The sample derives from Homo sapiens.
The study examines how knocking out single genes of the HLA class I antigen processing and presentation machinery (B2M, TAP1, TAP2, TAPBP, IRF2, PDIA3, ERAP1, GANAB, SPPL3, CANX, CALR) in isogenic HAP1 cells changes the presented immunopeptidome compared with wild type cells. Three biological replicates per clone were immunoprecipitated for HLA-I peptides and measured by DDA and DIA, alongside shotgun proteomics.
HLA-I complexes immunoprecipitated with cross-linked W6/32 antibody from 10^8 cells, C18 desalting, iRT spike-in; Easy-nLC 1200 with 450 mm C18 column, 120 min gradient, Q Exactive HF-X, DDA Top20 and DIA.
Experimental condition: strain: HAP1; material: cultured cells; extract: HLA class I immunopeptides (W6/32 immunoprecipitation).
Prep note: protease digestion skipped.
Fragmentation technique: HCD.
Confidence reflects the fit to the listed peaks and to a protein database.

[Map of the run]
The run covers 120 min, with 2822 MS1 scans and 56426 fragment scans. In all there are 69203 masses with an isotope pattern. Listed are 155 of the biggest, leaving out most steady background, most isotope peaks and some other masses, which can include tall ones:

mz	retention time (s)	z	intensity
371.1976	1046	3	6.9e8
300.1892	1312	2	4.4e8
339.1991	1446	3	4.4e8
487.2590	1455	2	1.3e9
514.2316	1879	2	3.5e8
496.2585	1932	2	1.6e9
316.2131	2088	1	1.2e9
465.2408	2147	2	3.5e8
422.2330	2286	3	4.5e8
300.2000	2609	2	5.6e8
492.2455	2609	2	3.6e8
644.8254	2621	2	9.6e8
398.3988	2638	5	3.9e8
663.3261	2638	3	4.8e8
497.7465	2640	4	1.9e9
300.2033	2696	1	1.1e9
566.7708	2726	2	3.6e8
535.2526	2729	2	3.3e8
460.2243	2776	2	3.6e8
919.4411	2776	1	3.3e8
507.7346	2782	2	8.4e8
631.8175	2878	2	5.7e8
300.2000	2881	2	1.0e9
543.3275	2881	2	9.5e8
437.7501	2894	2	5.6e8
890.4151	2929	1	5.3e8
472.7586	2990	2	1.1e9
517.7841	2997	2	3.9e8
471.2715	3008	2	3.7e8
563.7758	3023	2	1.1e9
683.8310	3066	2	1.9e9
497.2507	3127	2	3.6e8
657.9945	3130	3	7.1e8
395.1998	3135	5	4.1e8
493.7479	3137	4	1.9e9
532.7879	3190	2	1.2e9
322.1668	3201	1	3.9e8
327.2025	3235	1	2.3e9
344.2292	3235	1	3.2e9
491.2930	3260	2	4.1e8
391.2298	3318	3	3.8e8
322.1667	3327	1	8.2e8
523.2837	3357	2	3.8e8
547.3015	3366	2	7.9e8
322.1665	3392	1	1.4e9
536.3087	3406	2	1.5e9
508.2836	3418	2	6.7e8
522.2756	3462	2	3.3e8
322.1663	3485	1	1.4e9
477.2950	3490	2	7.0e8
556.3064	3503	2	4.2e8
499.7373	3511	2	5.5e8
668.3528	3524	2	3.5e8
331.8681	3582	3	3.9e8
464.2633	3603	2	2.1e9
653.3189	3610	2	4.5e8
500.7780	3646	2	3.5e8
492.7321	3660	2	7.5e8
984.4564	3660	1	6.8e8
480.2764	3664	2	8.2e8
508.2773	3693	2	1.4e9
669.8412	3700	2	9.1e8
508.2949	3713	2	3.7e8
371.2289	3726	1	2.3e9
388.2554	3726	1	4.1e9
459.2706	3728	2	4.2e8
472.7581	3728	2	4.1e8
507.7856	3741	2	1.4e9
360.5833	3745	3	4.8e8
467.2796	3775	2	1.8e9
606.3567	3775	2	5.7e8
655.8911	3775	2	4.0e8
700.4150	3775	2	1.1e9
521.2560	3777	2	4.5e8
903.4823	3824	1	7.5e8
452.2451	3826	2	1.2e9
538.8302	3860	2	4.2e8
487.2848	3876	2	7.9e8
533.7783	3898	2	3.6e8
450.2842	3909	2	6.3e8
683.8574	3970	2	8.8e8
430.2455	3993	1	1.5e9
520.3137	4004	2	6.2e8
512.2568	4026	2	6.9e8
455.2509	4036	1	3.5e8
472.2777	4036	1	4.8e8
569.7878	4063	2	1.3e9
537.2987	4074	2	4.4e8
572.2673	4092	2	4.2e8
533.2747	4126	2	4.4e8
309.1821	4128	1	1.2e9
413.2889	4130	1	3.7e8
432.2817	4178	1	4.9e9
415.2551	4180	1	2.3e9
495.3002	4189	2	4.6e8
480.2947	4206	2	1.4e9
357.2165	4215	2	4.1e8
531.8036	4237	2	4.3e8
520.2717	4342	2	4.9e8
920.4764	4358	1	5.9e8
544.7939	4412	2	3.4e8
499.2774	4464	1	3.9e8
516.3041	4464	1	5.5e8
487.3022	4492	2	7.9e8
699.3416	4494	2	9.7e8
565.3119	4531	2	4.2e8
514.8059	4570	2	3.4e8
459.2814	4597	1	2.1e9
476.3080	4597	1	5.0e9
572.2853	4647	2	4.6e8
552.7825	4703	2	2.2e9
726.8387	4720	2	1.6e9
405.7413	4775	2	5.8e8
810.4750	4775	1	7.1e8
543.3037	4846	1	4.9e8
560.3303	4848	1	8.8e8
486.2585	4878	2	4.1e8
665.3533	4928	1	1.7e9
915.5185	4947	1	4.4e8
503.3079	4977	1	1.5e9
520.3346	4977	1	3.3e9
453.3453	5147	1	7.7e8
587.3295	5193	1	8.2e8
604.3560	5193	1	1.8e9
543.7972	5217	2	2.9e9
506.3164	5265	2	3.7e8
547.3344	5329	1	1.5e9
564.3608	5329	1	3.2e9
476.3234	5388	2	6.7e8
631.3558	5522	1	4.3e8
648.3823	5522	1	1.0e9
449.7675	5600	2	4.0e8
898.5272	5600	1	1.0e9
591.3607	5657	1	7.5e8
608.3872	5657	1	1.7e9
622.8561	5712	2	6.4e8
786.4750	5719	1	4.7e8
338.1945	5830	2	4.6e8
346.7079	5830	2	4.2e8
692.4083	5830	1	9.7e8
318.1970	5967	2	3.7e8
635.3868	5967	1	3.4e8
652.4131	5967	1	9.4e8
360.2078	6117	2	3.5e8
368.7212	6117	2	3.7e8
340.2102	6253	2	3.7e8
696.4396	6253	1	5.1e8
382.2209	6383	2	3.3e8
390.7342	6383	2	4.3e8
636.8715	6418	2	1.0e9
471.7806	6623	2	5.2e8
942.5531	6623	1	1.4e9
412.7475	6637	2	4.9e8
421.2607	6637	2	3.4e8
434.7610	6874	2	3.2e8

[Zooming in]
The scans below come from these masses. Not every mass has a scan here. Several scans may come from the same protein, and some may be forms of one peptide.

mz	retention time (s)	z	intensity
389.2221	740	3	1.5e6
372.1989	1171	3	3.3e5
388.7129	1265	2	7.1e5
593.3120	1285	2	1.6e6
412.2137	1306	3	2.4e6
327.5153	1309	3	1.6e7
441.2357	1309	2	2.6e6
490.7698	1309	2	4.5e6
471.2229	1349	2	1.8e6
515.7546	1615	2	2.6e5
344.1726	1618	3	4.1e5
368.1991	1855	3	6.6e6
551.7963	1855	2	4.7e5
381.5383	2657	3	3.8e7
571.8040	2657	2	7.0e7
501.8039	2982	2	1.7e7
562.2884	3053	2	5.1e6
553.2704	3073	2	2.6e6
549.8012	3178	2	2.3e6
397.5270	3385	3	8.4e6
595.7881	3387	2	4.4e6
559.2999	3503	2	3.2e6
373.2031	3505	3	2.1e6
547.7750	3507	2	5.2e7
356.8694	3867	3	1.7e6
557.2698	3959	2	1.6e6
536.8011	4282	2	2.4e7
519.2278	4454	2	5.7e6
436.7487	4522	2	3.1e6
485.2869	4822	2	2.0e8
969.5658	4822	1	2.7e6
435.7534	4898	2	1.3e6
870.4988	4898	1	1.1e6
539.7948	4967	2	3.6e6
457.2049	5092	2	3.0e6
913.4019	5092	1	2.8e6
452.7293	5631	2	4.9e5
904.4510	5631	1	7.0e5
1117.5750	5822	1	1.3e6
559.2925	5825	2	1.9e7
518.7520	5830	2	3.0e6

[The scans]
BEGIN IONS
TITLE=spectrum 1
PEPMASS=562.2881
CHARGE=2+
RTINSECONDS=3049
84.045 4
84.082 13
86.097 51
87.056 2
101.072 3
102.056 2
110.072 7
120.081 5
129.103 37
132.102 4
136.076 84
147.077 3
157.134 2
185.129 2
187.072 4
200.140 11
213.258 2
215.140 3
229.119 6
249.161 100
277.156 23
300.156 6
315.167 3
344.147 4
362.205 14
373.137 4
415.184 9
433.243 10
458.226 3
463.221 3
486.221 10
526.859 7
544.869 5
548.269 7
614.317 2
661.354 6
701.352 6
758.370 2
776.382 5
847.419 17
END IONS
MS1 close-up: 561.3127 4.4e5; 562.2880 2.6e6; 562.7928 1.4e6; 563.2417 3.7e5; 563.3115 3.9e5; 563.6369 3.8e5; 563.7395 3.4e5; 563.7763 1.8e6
Peak labels: {"y2": 147.077, "y4": 362.205, "y5": 433.243, "y6": 548.269, "y7": 661.354, "y8": 776.382, "y9": 847.419, "b2": 277.156, "b4": 463.221, "y8-H2O": 758.370, "a2": 249.161, "IA-CO internal": 157.134, "IA internal": 185.129, "AD internal": 187.072, "AK internal": 200.140, "DL internal": 229.119, "IAD internal": 300.156, "DAK internal": 315.167, "DLD internal": 344.147, "ADLD internal": 415.184, "imm K-NH3": 84.082, "imm L/I": 86.097, "imm Y": 136.076}
ID: YIADLDAKSGA
Estimated confidence: 99%

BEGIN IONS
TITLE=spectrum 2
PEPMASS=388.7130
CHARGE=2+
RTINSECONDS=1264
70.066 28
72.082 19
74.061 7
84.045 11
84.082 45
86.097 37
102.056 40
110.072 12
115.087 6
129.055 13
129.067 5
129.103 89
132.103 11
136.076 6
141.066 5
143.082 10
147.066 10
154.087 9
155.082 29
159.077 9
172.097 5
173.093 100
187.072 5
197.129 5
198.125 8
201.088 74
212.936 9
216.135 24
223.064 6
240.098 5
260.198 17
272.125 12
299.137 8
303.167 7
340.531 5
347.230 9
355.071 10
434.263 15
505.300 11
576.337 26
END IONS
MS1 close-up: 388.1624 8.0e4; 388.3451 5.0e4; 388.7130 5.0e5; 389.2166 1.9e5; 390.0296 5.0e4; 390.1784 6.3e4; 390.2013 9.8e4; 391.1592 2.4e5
Peak labels: {"y1": 132.103, "y2": 260.198, "y3": 347.230, "y4": 434.263, "y5": 505.300, "y6": 576.337, "b2": 201.088, "b3": 272.125, "a2": 173.093, "AA-CO internal": 115.087, "AS-H2O internal": 141.066, "AA internal": 143.082, "AS internal": 159.077, "SK-H2O internal": 198.125, "SK internal": 216.135, "SSK internal": 303.167, "imm E-H2O": 84.045, "imm K-NH3": 84.082, "imm L/I": 86.097, "imm E": 102.056}
ID: AEAASSKL
Estimated confidence: 99%

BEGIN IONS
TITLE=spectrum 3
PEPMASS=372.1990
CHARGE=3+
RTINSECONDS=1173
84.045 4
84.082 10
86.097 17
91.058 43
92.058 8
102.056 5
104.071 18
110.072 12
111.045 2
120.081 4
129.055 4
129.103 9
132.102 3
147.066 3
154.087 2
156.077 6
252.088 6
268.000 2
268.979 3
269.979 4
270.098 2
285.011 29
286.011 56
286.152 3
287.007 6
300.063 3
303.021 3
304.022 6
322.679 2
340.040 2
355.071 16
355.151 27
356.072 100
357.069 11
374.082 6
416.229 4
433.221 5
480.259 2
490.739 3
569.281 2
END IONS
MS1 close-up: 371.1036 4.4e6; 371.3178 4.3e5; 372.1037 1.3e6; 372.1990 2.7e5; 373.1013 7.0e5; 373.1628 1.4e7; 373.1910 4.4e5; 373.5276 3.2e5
Peak labels: {"y1": 156.077, "y4": 569.281, "b2": 286.152, "b3": 433.221, "b6^2+": 416.229, "b7^2+": 480.259, "imm E-H2O": 84.045, "imm L/I": 86.097, "imm E": 102.056, "imm H": 110.072, "imm F": 120.081}
ID: REFIERQH
Estimated confidence: 90%

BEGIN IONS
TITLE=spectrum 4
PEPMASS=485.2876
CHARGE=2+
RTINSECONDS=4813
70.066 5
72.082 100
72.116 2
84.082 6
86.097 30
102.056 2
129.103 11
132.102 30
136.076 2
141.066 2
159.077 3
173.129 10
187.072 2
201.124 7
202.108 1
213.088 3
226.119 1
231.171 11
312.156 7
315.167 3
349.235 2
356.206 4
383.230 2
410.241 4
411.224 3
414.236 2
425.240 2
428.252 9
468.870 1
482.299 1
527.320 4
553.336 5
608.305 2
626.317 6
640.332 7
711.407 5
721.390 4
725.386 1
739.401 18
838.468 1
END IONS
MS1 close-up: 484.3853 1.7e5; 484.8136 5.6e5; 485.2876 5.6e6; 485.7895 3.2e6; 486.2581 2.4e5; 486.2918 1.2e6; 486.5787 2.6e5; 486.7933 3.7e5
Peak labels: {"y1": 132.102, "y2": 231.171, "b2": 187.072, "b3": 315.167, "b4": 428.252, "b6": 640.332, "b7": 739.401, "b8": 838.468, "b4-H2O": 410.241, "b4-NH3": 411.224, "b6-NH3^2+": 312.156, "b7-H2O": 721.390, "a2": 159.077, "a7": 711.407, "PD internal": 213.088, "LPDV internal": 425.240, "imm P": 70.066, "imm V": 72.082, "imm K-NH3": 84.082, "imm L/I": 86.097, "imm E": 102.056}
ID: GEKLPDVVL
Estimated confidence: 98%

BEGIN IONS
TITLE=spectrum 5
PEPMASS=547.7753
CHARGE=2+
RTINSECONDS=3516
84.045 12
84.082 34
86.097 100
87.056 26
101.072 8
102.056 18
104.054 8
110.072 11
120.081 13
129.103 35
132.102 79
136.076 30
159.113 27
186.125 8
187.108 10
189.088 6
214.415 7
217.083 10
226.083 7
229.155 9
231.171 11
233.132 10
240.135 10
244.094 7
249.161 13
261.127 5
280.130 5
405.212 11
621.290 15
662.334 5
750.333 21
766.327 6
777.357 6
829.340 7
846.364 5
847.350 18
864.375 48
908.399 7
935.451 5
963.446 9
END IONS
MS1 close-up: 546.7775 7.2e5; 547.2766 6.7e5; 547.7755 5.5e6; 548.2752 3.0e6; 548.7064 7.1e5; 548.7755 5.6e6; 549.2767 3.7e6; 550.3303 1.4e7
Peak labels: {"y1": 132.102, "y2": 231.171, "b3": 405.212, "b5": 621.290, "b6": 750.333, "b7": 864.375, "b8": 963.446, "b2-H2O": 240.135, "b7-H2O": 846.364, "b7-NH3": 847.350, "a8": 935.451, "SE-CO internal": 189.088, "SE internal": 217.083, "EN-H2O internal": 226.083, "EN internal": 244.094, "imm E-H2O": 84.045, "imm K-NH3": 84.082, "imm L/I": 86.097, "imm N": 87.056, "imm E": 102.056, "imm F": 120.081}
ID: KEFSEENVL
Estimated confidence: 99%

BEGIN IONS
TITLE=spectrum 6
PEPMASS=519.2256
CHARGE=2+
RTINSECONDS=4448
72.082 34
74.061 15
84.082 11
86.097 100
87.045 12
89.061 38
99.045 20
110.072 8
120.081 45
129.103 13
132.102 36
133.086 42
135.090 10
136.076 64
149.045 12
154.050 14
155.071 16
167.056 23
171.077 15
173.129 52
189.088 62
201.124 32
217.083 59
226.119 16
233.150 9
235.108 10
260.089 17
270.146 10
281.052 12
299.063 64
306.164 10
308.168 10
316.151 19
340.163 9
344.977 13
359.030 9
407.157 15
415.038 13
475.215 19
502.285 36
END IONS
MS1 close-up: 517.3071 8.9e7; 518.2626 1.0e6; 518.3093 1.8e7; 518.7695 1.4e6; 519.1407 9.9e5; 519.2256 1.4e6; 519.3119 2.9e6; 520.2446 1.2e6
Peak labels: nothing assigned
ID: not identified

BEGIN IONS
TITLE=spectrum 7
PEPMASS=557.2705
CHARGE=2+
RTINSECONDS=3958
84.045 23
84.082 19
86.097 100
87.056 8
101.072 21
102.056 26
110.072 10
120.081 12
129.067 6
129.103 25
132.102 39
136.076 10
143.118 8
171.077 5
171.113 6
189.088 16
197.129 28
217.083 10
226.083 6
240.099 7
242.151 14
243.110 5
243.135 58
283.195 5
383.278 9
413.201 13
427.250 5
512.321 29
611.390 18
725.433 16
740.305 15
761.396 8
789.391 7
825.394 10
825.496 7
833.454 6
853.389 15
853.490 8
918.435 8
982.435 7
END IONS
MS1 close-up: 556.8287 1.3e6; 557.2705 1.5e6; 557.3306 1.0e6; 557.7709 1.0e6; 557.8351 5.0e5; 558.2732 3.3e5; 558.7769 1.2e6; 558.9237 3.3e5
Peak labels: {"y1": 132.102, "b2": 217.083, "b6": 740.305, "b7": 853.389, "b8": 982.435, "y2-H2O": 243.135, "y7-CH4SO": 833.454, "b7-CH4SO": 789.391, "b8-CH4SO": 918.435, "a2": 189.088, "a7": 825.394, "GI-CO internal": 143.118, "GI internal": 171.113, "imm E-H2O": 84.045, "imm L/I": 86.097, "imm E": 102.056, "imm Y": 136.076}
ID: SEM[+15.9949]RYGIEI
Estimated confidence: 99%

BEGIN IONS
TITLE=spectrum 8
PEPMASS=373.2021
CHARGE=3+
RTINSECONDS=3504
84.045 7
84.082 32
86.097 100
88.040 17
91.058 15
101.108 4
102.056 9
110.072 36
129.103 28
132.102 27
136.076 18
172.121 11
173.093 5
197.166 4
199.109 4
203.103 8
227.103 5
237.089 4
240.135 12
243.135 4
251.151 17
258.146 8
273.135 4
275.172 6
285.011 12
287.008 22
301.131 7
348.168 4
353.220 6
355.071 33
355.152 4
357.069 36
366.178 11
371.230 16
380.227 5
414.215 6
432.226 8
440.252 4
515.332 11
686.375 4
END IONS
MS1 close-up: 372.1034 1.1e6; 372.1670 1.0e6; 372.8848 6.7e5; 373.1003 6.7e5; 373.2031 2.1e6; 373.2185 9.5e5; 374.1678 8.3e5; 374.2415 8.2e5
Peak labels: {"y1": 132.102, "y3": 432.226, "b2": 258.146, "b3": 371.230, "b6": 686.375, "y3-H2O": 414.215, "b2-H2O": 240.135, "b3-H2O": 353.220, "b4-H2O": 440.252, "a1": 101.108, "EI internal": 243.135, "LH internal": 251.151, "HY-CO internal": 273.135, "HY internal": 301.131, "DLH internal": 366.178, "imm E-H2O": 84.045, "imm K-NH3": 84.082, "imm L/I": 86.097, "imm D": 88.040, "imm E": 102.056, "imm H": 110.072, "imm Y": 136.076}
ID: KEISDLHYL
Estimated confidence: 99%

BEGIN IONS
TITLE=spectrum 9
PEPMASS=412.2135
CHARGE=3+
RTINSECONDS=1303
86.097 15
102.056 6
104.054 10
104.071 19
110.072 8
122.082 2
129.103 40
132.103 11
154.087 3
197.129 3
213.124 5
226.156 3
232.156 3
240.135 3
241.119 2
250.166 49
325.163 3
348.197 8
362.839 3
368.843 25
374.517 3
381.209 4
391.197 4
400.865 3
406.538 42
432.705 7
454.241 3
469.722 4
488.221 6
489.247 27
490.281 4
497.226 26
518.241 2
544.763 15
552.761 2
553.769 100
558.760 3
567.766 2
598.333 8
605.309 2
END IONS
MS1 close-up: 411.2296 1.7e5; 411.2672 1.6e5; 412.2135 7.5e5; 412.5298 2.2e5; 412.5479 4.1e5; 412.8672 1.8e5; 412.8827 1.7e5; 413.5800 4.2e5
Peak labels: {"y1": 132.103, "y4": 490.281, "y5": 605.309, "y6^2+": 381.209, "y8^2+": 489.247, "y9^2+": 553.769, "y9-H2O^2+": 544.763, "b2-H2O": 240.135, "b2-NH3": 241.119, "precursor-NH3^3+": 406.538, "imm L/I": 86.097, "imm E": 102.056, "imm M": 104.054}
ID: KESERDRAML
Estimated confidence: 99%

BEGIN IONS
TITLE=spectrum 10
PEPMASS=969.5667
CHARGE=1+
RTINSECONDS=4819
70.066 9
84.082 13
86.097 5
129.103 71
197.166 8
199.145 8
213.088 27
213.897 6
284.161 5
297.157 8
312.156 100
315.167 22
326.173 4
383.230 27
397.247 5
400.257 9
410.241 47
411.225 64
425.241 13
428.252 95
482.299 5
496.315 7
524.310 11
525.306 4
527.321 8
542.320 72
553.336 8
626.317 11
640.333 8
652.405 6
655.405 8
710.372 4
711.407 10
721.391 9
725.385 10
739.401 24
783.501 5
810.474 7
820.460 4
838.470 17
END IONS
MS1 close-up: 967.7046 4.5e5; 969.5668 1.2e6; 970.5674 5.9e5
Same neutral mass as scan 4, in a different charge state and at about the same time. Recurring here: scan 4's b3, b4, b6, b7 and b8.
Peak labels: {"y5": 542.320, "y6": 655.405, "y7": 783.501, "b3": 315.167, "b4": 428.252, "b5": 525.306, "b6": 640.333, "b7": 739.401, "b8": 838.470, "y5-H2O": 524.310, "b4-H2O": 410.241, "b4-NH3": 411.225, "b7-H2O": 721.391, "b8-H2O": 820.460, "a4": 400.257, "a7": 711.407, "a8": 810.474, "VV internal": 199.145, "PD internal": 213.088, "PDV internal": 312.156, "LPD internal": 326.173, "LPDV internal": 425.241, "imm P": 70.066, "imm K-NH3": 84.082, "imm L/I": 86.097}
ID: GEKLPDVVL
Estimated confidence: 99%

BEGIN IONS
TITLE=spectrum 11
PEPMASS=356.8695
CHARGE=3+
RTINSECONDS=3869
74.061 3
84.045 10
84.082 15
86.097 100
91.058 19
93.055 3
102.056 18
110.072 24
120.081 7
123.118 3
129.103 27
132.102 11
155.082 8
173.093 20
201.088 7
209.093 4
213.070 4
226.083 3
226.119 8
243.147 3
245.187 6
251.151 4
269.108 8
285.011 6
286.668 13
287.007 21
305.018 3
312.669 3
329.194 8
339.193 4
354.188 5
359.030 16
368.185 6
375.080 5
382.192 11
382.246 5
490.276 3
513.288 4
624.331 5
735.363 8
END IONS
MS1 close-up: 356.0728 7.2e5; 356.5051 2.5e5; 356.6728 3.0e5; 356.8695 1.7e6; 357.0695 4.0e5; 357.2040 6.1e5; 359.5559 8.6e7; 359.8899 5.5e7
Peak labels: {"y1": 132.102, "y2": 245.187, "y3": 382.246, "y4": 513.288, "b2": 201.088, "y8-H2O^2+": 490.276, "a2": 173.093, "NK internal": 243.147, "HI internal": 251.151, "MH internal": 269.108, "LMH internal": 382.192, "imm E-H2O": 84.045, "imm K-NH3": 84.082, "imm L/I": 86.097, "imm E": 102.056, "imm H": 110.072}
ID: AENKLMHIL
Estimated confidence: 99%

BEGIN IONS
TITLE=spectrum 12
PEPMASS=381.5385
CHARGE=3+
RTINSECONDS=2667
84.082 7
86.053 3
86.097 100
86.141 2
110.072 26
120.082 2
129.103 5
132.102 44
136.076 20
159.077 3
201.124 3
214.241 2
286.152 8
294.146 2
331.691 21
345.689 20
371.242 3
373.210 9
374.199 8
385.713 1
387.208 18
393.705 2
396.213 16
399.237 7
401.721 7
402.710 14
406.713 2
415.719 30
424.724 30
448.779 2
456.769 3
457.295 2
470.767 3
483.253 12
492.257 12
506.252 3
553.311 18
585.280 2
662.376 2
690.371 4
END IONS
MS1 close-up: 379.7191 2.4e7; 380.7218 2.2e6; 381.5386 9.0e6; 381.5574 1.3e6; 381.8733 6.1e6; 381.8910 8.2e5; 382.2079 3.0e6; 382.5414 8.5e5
Peak labels: {"y1": 132.102, "b2": 286.152, "b3": 399.237, "b5": 553.311, "b6": 690.371, "b6^2+": 345.689, "b7^2+": 396.213, "b8^2+": 424.724, "b9^2+": 506.252, "b7-H2O^2+": 387.208, "b8-H2O^2+": 415.719, "a3": 371.242, "a6": 662.376, "TG internal": 159.077, "imm L/I": 86.097, "imm H": 110.072, "imm Y": 136.076}
ID: RELPGHTGYL
Estimated confidence: 99%

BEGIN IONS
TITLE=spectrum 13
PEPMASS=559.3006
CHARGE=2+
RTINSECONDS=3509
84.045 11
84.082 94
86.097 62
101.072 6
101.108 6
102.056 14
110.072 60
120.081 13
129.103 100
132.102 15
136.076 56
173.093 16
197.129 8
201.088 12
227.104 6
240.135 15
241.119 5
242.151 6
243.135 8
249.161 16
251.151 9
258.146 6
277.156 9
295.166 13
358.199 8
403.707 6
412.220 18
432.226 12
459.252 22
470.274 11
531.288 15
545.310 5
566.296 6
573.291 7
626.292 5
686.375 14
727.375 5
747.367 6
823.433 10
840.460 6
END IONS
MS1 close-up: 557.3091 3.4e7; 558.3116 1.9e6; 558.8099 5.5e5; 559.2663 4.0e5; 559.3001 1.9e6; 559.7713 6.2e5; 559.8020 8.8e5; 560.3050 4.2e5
Same neutral mass as scan 8, in a different charge state and at about the same time. The peaks in common include that scan's b2, b6, y1 and y3.
Peak labels: {"y1": 132.102, "y2": 295.166, "y3": 432.226, "y4": 545.310, "y6": 747.367, "b2": 258.146, "b5": 573.291, "b6": 686.375, "b7": 823.433, "b7^2+": 412.220, "y2-H2O": 277.156, "b2-H2O": 240.135, "b2-NH3": 241.119, "b7-NH3^2+": 403.707, "a1": 101.108, "EI internal": 243.135, "LH internal": 251.151, "imm E-H2O": 84.045, "imm K-NH3": 84.082, "imm L/I": 86.097, "imm E": 102.056, "imm H": 110.072, "imm Y": 136.076}
ID: KEISDLHYL
Estimated confidence: 99%

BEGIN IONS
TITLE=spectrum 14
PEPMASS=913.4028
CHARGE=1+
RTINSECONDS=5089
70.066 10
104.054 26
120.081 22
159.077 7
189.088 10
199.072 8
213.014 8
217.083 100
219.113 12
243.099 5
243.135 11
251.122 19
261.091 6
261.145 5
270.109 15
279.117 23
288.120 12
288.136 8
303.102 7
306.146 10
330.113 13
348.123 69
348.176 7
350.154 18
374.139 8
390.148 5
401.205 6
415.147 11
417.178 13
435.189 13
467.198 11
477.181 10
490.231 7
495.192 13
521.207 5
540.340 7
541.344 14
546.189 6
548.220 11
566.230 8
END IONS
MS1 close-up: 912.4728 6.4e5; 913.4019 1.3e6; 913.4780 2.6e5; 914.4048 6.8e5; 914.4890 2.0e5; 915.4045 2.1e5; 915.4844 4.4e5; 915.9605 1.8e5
Peak labels: {"y2": 261.145, "y3": 348.176, "b2": 217.083, "b3": 348.123, "b4": 495.192, "b5": 566.230, "y2-H2O": 243.135, "y4-H2O": 401.205, "b4-H2O": 477.181, "b5-H2O": 548.220, "a2": 189.088, "a4": 467.198, "AS internal": 159.077, "FA internal": 219.113, "MF-CO internal": 251.122, "EM internal": 261.091, "ASE-H2O internal": 270.109, "MF internal": 279.117, "ASE internal": 288.120, "FAS-H2O internal": 288.136, "FAS internal": 306.146, "MFA internal": 350.154, "FASE internal": 435.189, "imm M": 104.054, "imm F": 120.081}
ID: SEMFASEL
Estimated confidence: 99%

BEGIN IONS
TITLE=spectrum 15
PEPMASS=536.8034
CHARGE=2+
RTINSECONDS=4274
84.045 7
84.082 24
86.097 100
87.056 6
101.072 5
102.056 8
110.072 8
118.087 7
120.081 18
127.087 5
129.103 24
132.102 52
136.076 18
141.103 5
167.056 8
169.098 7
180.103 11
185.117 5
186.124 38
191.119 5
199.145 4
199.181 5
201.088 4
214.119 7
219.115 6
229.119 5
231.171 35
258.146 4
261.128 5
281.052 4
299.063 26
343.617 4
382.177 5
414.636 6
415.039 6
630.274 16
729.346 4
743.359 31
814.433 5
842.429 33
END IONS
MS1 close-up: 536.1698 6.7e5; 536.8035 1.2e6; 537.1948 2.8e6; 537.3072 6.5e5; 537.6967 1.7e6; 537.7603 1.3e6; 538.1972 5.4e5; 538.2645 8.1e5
Peak labels: {"y1": 132.102, "y2": 231.171, "b2": 258.146, "b5": 630.274, "b6": 743.359, "b7": 842.429, "a7": 814.433, "VV internal": 199.145, "DI internal": 229.119, "imm E-H2O": 84.045, "imm K-NH3": 84.082, "imm L/I": 86.097, "imm Q": 101.072, "imm E": 102.056}
ID: KEQEDIVVL
Estimated confidence: 99%

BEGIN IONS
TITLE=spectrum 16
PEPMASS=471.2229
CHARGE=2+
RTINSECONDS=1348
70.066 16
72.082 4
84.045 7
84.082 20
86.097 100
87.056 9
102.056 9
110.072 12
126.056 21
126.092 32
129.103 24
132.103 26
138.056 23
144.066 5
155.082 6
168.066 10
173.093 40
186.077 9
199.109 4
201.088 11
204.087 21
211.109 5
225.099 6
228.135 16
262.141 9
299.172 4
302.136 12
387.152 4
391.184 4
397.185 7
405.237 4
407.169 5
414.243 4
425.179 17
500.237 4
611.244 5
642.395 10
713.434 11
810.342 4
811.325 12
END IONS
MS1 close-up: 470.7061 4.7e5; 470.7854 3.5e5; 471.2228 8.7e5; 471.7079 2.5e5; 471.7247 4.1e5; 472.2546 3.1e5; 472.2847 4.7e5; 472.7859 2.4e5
Peak labels: {"y1": 132.103, "b2": 201.088, "b4": 425.179, "b8": 810.342, "y2-H2O": 228.135, "y5-NH3": 500.237, "b4-H2O": 407.169, "b4-H2O^2+": 204.087, "a2": 173.093, "a4": 397.185, "SH internal": 225.099, "imm P": 70.066, "imm E-H2O": 84.045, "imm L/I": 86.097, "imm N": 87.056, "imm E": 102.056, "imm H": 110.072}
ID: AESHPSSNL
Estimated confidence: 90%

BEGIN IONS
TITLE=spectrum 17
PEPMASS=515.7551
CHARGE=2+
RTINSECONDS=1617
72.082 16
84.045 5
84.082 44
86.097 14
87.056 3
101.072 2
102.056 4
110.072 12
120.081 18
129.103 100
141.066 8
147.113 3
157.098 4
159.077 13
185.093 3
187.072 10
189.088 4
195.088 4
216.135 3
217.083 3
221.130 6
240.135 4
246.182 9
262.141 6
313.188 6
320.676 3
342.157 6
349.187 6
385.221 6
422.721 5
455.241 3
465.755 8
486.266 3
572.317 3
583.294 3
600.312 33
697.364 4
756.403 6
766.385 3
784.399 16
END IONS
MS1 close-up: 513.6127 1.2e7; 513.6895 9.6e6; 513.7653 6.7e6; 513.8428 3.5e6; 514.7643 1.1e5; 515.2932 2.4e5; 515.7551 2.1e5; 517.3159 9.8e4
Peak labels: {"y2": 262.141, "y5^2+": 320.676, "y6": 697.364, "y6^2+": 349.187, "y7^2+": 422.721, "b2": 187.072, "a2": 159.077, "FGH internal": 342.157, "FGHI internal": 455.241, "imm E-H2O": 84.045, "imm K-NH3": 84.082, "imm L/I": 86.097, "imm Q": 101.072, "imm E": 102.056, "imm H": 110.072, "imm F": 120.081}
ID: GEFGHIQKD
Estimated confidence: 98%
Likely also present: RLDTNPSKV (2+, m/z 515.29): y2 246.182, b3 385.221, b4 486.266, b5 600.312, b7 784.399

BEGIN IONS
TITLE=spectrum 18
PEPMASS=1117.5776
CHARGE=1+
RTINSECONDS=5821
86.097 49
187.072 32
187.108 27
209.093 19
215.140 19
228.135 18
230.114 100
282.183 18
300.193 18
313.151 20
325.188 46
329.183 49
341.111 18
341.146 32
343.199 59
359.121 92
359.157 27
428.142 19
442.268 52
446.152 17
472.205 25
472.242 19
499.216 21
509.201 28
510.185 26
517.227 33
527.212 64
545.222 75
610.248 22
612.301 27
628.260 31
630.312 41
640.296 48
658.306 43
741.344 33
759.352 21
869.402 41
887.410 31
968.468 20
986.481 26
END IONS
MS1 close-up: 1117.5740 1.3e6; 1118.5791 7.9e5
Peak labels: {"b2": 187.072, "b4": 359.121, "b5": 446.152, "b6": 545.222, "b7": 658.306, "b8": 759.352, "b9": 887.410, "b10": 986.481, "y4-H2O": 442.268, "b5-H2O": 428.142, "b6-H2O": 527.212, "b7-H2O": 640.296, "b8-H2O": 741.344, "b9-H2O": 869.402, "b10-H2O": 968.468, "a6": 517.227, "a7": 630.312, "SV internal": 187.108, "IT internal": 215.140, "QV internal": 228.135, "TQ internal": 230.114, "SVI-H2O internal": 282.183, "SVI internal": 300.193, "ITQ-H2O internal": 325.188, "TQV internal": 329.183, "ITQ internal": 343.199, "GDSV internal": 359.157, "imm L/I": 86.097}
ID: GEGDSVITQVL
Estimated confidence: 99%

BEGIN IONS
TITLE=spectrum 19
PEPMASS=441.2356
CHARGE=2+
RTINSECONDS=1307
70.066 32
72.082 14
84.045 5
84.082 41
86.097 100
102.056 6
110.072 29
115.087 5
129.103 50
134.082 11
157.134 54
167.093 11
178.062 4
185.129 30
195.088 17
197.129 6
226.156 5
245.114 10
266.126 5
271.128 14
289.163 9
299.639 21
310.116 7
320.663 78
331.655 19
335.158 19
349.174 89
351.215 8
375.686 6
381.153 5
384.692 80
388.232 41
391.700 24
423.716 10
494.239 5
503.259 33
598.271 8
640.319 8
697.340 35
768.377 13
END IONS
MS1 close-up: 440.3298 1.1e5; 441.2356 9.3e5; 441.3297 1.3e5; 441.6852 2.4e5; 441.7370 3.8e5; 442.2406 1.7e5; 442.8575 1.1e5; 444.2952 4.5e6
Peak labels: {"y3": 388.232, "y4": 503.259, "y5": 640.319, "y5^2+": 320.663, "y6": 697.340, "y6^2+": 349.174, "y7": 768.377, "y7^2+": 384.692, "b2": 185.129, "b5": 494.239, "y7-H2O^2+": 375.686, "a2": 157.134, "GH-CO internal": 167.093, "GH internal": 195.088, "AGH internal": 266.126, "GHD internal": 310.116, "AGHD internal": 381.153, "imm V": 72.082, "imm L/I": 86.097, "imm H": 110.072}
ID: LAGHDNRV
Estimated confidence: 99%

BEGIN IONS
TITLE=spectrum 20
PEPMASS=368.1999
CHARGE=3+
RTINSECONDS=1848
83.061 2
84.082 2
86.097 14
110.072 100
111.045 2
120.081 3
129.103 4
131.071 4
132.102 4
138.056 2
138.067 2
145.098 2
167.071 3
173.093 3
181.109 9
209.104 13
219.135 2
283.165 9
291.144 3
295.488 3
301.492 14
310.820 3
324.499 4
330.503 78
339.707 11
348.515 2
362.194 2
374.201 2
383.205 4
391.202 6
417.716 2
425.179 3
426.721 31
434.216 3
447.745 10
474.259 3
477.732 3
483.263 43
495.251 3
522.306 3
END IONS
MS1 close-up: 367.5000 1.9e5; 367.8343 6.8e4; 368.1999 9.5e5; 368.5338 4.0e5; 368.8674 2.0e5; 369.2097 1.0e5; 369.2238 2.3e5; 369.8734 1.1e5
Peak labels: {"y1": 132.102, "y2": 219.135, "y4": 522.306, "y5^2+": 339.707, "y7^2+": 447.745, "y8^2+": 483.263, "b2": 209.104, "b4": 425.179, "b5^2+": 291.144, "y8-H2O^2+": 474.259, "b7-NH3^2+": 434.216, "b8-NH3^2+": 477.732, "a2": 181.109, "precursor-H2O^3+": 362.194, "AT-CO internal": 145.098, "AT internal": 173.093, "imm L/I": 86.097, "imm H": 110.072, "imm F": 120.081}
ID: HATDRFRSL
Estimated confidence: 99%

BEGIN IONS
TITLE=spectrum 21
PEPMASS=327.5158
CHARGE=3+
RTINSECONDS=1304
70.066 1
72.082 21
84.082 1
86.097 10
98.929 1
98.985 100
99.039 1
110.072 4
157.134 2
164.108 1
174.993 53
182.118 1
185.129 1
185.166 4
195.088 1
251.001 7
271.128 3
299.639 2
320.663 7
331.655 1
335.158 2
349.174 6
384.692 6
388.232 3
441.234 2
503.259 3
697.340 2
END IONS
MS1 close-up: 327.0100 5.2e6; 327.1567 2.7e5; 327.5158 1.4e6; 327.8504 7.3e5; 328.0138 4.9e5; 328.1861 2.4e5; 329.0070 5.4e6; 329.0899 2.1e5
Compared with scan 19, the neutral mass is about 99.07 Da heavier. Shared peaks include scan 19's y3, y4, y5^2+, y6, y6^2+ and y7^2+.
Peak labels: {"y3": 388.232, "y4": 503.259, "y5^2+": 320.663, "y6": 697.340, "y6^2+": 349.174, "y7^2+": 384.692, "y8^2+": 441.234, "a2": 185.166, "imm V": 72.082, "imm L/I": 86.097, "imm H": 110.072}
ID: VLAGHDNRV
Estimated confidence: 99%

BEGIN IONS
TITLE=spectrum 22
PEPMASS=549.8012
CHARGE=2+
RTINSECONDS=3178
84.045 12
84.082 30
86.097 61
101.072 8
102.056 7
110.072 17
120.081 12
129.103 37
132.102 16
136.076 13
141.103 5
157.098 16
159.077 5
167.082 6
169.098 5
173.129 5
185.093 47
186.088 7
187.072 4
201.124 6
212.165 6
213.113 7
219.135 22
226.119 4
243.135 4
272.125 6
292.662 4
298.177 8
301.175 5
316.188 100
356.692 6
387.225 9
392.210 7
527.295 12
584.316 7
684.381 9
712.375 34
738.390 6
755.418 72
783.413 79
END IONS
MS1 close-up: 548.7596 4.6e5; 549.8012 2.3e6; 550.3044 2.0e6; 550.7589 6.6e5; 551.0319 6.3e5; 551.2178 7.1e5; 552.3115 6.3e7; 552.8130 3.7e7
Peak labels: {"y1": 132.102, "y2": 219.135, "y3": 316.188, "y4": 387.225, "b5": 527.295, "b6": 584.316, "b6^2+": 292.662, "b7": 712.375, "b7^2+": 356.692, "b8": 783.413, "b8^2+": 392.210, "y2-H2O": 201.124, "y3-H2O": 298.177, "a7": 684.381, "a8": 755.418, "AP-CO internal": 141.103, "PS-CO internal": 157.098, "PS-H2O internal": 167.082, "AP internal": 169.098, "PS internal": 185.093, "GQ internal": 186.088, "EL internal": 243.135, "imm E-H2O": 84.045, "imm L/I": 86.097, "imm Q": 101.072, "imm E": 102.056}
ID: RELGAGQAPSL
Estimated confidence: 99%

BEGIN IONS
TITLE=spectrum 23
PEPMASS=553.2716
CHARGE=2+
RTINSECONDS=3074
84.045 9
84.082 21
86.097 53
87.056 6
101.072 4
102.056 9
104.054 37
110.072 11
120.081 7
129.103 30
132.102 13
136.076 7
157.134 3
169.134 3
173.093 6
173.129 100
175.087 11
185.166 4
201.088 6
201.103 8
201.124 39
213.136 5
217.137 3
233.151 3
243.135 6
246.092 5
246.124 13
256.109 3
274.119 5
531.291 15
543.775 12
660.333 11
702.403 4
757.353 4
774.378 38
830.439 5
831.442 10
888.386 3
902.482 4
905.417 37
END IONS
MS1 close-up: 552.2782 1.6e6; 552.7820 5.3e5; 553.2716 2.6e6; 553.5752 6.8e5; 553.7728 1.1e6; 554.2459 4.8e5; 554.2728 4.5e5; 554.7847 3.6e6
Peak labels: {"y1": 132.102, "y4": 531.291, "y5": 660.333, "y6": 774.378, "y7": 905.417, "b2": 201.124, "y2-H2O": 243.135, "y6-NH3": 757.353, "y7-NH3": 888.386, "a2": 173.129, "MN internal": 246.092, "imm E-H2O": 84.045, "imm L/I": 86.097, "imm N": 87.056, "imm E": 102.056, "imm M": 104.054}
ID: SLMNENREL
Estimated confidence: 99%

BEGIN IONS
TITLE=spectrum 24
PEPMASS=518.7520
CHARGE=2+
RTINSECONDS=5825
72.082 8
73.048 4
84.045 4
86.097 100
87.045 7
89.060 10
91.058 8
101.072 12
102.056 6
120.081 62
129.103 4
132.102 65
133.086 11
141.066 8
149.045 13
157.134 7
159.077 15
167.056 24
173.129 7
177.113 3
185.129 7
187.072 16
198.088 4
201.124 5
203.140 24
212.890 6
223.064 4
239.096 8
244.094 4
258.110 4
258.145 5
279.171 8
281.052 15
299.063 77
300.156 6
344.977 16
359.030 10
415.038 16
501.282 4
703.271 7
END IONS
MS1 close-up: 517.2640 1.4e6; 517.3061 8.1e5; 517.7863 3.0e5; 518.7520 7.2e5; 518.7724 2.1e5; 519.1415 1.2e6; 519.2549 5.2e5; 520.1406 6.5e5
Peak labels: {"y1": 132.102, "y2": 203.140, "b2": 187.072, "b3": 244.094, "y2-H2O": 185.129, "b8-H2O": 703.271, "a2": 159.077, "GEL internal": 300.156, "imm E-H2O": 84.045, "imm L/I": 86.097, "imm E": 102.056, "imm F": 120.081}
ID: GEGGSFGELAL
Estimated confidence: 90%

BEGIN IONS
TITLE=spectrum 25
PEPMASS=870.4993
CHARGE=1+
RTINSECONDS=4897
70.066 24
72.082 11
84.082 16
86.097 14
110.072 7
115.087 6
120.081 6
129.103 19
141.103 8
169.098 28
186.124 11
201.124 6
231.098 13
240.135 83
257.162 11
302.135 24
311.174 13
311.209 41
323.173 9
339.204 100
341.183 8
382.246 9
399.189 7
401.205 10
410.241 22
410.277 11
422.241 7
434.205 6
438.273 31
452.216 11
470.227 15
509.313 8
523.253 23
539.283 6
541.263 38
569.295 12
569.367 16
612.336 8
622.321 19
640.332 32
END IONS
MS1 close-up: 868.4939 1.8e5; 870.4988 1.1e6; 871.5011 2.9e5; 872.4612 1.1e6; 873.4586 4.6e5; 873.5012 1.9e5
Peak labels: {"y6": 569.367, "b2": 231.098, "b3": 302.135, "b4": 399.189, "b5": 470.227, "b6": 541.263, "b7": 640.332, "b5-H2O": 452.216, "b6-H2O": 523.253, "b7-H2O": 622.321, "a7": 612.336, "APA internal": 240.135, "APAA internal": 311.174, "PAAV internal": 339.204, "PAAVV internal": 438.273, "imm P": 70.066, "imm V": 72.082, "imm L/I": 86.097}
ID: TEAPAAVVI
Estimated confidence: 99%

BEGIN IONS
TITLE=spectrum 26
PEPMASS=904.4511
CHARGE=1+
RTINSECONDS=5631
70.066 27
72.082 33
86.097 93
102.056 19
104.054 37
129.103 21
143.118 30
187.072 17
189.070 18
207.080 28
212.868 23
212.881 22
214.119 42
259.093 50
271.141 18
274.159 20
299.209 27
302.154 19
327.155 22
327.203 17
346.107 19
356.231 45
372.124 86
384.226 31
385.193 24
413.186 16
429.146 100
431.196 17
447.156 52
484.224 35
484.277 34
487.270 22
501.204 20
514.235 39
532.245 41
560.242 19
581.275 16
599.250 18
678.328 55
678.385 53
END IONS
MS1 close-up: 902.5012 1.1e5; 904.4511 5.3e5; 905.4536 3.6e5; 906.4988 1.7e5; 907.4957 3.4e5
Peak labels: {"b2": 259.093, "b4": 447.156, "b5": 560.242, "y4-H2O": 327.203, "b4-H2O": 429.146, "b6-H2O": 599.250, "a1": 102.056, "a5": 532.245, "GGV internal": 214.119, "MGI internal": 302.154, "EMGI internal": 431.196, "imm V": 72.082, "imm L/I": 86.097, "imm M": 104.054}
ID: EEMGIGGVL
Estimated confidence: 90%

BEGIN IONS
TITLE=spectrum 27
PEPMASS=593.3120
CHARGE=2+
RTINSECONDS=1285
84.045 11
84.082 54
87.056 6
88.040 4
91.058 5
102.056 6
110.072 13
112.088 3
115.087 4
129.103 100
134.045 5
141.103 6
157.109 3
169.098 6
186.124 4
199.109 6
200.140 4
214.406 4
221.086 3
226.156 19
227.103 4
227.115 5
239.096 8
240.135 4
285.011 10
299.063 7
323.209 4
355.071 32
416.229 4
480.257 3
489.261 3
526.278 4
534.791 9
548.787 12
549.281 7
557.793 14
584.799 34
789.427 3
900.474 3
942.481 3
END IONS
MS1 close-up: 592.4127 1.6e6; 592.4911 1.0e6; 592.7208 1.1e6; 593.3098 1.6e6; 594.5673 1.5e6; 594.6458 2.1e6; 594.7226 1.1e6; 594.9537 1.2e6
Relative to scan 3, the neutral mass is about 71.03 Da heavier. Recurring here: scan 3's b6^2+ and b7^2+. Shifted by that mass: scan 3's y1 to 227.115 (y2 here).
Peak labels: {"y2": 227.115, "y7": 900.474, "b6^2+": 416.229, "b7^2+": 480.257, "b8^2+": 548.787, "b7-NH3": 942.481, "precursor-NH3^2+": 584.799, "imm E-H2O": 84.045, "imm E": 102.056, "imm H": 110.072, "imm R-NH3": 112.088}
ID: REFIERQHA
Estimated confidence: 99%

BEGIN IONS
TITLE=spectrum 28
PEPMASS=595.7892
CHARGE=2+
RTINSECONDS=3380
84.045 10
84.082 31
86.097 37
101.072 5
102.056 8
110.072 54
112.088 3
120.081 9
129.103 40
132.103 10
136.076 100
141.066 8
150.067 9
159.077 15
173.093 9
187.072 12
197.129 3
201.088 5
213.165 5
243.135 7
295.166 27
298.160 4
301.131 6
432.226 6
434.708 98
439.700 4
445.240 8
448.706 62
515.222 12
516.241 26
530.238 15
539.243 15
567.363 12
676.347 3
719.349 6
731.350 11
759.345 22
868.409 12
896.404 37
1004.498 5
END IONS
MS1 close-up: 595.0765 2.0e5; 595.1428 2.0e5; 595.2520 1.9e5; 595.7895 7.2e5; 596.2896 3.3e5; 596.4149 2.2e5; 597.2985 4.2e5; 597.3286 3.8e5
Peak labels: {"y1": 132.103, "y2": 295.166, "y3": 432.226, "y5": 676.347, "y7^2+": 445.240, "y8": 1004.498, "b2": 187.072, "b5": 515.222, "b7": 759.345, "b8": 896.404, "b8^2+": 448.706, "b9^2+": 530.238, "b8-H2O^2+": 439.700, "a2": 159.077, "a7": 731.350, "a8": 868.409, "HY internal": 301.131, "imm E-H2O": 84.045, "imm L/I": 86.097, "imm E": 102.056, "imm H": 110.072, "imm R-NH3": 112.088, "imm F": 120.081, "imm Y": 136.076}
ID: GEDGRPFHYL
Estimated confidence: 99%

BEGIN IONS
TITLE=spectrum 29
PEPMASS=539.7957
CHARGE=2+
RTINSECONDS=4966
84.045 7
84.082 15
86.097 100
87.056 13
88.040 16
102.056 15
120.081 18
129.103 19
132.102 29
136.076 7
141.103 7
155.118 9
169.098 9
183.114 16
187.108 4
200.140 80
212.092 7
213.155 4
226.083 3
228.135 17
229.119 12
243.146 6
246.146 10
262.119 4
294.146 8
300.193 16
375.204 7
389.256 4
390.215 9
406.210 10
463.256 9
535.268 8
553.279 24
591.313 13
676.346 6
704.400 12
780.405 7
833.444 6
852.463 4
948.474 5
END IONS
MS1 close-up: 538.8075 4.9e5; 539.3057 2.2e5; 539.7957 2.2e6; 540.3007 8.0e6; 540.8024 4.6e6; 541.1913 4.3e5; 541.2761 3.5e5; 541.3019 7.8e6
Peak labels: {"y1": 132.102, "y2": 246.146, "b3": 389.256, "b5": 591.313, "b6": 704.400, "b7": 833.444, "y2-H2O": 228.135, "y2-NH3": 229.119, "imm E-H2O": 84.045, "imm K-NH3": 84.082, "imm L/I": 86.097, "imm N": 87.056, "imm D": 88.040, "imm E": 102.056, "imm F": 120.081}
ID: KLFSDIENI
Estimated confidence: 99%

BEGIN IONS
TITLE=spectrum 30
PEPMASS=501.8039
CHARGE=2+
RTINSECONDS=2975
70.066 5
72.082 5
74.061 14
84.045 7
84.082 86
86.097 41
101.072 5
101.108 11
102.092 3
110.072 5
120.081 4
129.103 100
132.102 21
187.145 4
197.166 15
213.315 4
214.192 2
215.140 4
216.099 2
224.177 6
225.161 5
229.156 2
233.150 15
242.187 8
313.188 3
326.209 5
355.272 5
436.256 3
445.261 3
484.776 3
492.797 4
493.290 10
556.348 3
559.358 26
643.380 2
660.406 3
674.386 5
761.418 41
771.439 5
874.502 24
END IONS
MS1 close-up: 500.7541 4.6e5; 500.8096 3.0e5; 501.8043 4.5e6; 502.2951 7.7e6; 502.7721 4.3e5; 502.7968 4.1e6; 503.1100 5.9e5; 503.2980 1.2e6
Peak labels: {"y7": 761.418, "y8": 874.502, "b2": 242.187, "b3": 355.272, "b5": 556.348, "b6": 643.380, "b7": 771.439, "b2-H2O": 224.177, "b2-NH3": 225.161, "b6-H2O^2+": 313.188, "a1": 101.108, "a2": 214.192, "precursor-H2O^2+": 492.797, "precursor-NH3^2+": 493.290, "imm T": 74.061, "imm Q-NH3": 84.045, "imm K-NH3": 84.082, "imm L/I": 86.097, "imm Q": 101.072}
ID: KLLSNSQTL-[-0.9840]
Estimated confidence: 99%

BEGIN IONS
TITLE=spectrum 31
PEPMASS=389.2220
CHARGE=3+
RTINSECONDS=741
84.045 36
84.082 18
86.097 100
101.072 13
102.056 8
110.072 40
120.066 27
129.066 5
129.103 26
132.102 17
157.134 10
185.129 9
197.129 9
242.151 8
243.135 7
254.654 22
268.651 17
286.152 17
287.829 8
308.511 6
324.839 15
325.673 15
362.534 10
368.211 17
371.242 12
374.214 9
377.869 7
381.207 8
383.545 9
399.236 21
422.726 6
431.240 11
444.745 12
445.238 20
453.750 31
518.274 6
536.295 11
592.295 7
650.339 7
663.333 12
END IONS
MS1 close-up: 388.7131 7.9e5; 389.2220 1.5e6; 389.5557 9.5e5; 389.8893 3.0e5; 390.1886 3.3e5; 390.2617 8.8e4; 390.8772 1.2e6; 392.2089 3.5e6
Peak labels: {"y1": 132.102, "b2": 286.152, "b3": 399.236, "b4": 536.295, "b4^2+": 268.651, "b5": 650.339, "b5^2+": 325.673, "b7^2+": 453.750, "y2-H2O": 242.151, "y2-NH3": 243.135, "b6-NH3^2+": 381.207, "b7-H2O^2+": 444.745, "b7-NH3^2+": 445.238, "a3": 371.242, "precursor-NH3^3+": 383.545, "imm E-H2O": 84.045, "imm K-NH3": 84.082, "imm L/I": 86.097, "imm Q": 101.072, "imm E": 102.056, "imm H": 110.072}
ID: REIHNKQQL
Estimated confidence: 99%

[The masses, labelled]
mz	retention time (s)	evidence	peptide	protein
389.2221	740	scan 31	REIHNKQQL	ITSN1
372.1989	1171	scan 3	REFIERQH	NDUFB10
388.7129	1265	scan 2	AEAASSKL	AP1B1
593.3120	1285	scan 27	REFIERQHA	NDUFB10
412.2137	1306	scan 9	KESERDRAML	OS9
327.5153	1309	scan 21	VLAGHDNRV	GNB2 (or a close relative)
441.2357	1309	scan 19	LAGHDNRV	GNB2 (or a close relative)
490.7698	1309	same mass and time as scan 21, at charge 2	VLAGHDNRV	GNB2 (or a close relative)
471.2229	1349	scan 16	AESHPSSNL	AP1B1
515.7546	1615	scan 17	GEFGHIQKD	CNBP
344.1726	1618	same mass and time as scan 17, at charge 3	GEFGHIQKD	CNBP
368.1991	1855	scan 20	HATDRFRSL	DST
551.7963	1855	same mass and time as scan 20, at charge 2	HATDRFRSL	DST
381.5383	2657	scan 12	RELPGHTGYL	GNB2 (or a close relative)
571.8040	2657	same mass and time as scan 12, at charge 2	RELPGHTGYL	GNB2 (or a close relative)
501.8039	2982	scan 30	KLLSNSQTL-[-0.9840]	TIPIN
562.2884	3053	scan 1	YIADLDAKSGA	ACLY
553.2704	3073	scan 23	SLMNENREL	CCDC18
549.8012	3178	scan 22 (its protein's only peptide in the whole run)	RELGAGQAPSL	CYP2S1 (rests on one peptide)
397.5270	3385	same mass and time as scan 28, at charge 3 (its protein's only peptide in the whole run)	GEDGRPFHYL	MRPS9 (rests on one peptide)
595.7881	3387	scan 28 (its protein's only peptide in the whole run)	GEDGRPFHYL	MRPS9 (rests on one peptide)
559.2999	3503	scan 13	KEISDLHYL	RNF19B (or a close relative)
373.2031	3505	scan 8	KEISDLHYL	RNF19B (or a close relative)
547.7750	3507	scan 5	KEFSEENVL	RGS10
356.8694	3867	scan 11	AENKLMHIL	BRCA2
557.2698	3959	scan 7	SEM[+15.9949]RYGIEI	OS9
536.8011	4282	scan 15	KEQEDIVVL	ITSN1
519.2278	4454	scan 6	no label	-
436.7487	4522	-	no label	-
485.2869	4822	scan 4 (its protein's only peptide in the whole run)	GEKLPDVVL	POLR3G (rests on one peptide)
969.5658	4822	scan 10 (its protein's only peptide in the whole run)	GEKLPDVVL	POLR3G (rests on one peptide)
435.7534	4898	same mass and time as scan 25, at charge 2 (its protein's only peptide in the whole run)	TEAPAAVVI	MRM3 (rests on one peptide)
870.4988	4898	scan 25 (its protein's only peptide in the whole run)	TEAPAAVVI	MRM3 (rests on one peptide)
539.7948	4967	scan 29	KLFSDIENI	BRCA2
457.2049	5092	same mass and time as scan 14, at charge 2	SEMFASEL	TIPIN
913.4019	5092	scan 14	SEMFASEL	TIPIN
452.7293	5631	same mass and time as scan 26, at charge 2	EEMGIGGVL	ACLY
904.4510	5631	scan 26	EEMGIGGVL	ACLY
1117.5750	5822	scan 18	GEGDSVITQVL	PSIP1
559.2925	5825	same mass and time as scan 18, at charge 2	GEGDSVITQVL	PSIP1
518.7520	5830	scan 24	GEGGSFGELAL	PRKAR1A

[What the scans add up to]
- Scans 1 and 26: 2 peptides of ATP-citrate synthase (ACLY, P53396). These scans cover residues 252-262 and 865-873 of its 1101 residues.
- Scans 2 and 16: 2 peptides of AP-1 complex subunit beta-1 (AP1B1, Q10567). These scans cover residues 188-196 and 870-877 of its 949 residues.
- Scans 3 and 27: 2 peptides of NADH dehydrogenase [ubiquinone] 1 beta subcomplex subunit 10 (NDUFB10, O96000). These scans cover residues 43-51 of its 172 residues.
- Scans 7 and 9: 2 peptides of Protein OS-9 (OS9, Q13438). These scans cover residues 37-45 and 482-491 of its 667 residues.
- Scans 11 and 29: 2 peptides of Breast cancer type 2 susceptibility protein (BRCA2, P51587). These scans cover residues 1239-1247 and 3176-3184 of its 3418 residues.
- Scans 12, 19 and 21: 3 peptides of Guanine nucleotide-binding protein G(I)/G(S)/G(T) subunit beta-2 (GNB2, P62879). These scans cover residues 137-146 and 307-315 of its 340 residues. Each could also come from a close relative.
- Scans 14 and 30: 2 peptides of TIMELESS-interacting protein (TIPIN, Q9BVW5). These scans cover residues 184-191 and 217-225 of its 301 residues.
- Scans 15 and 31: 2 peptides of Intersectin-1 (ITSN1, Q15811). These scans cover residues 463-471 and 611-619 of its 1721 residues.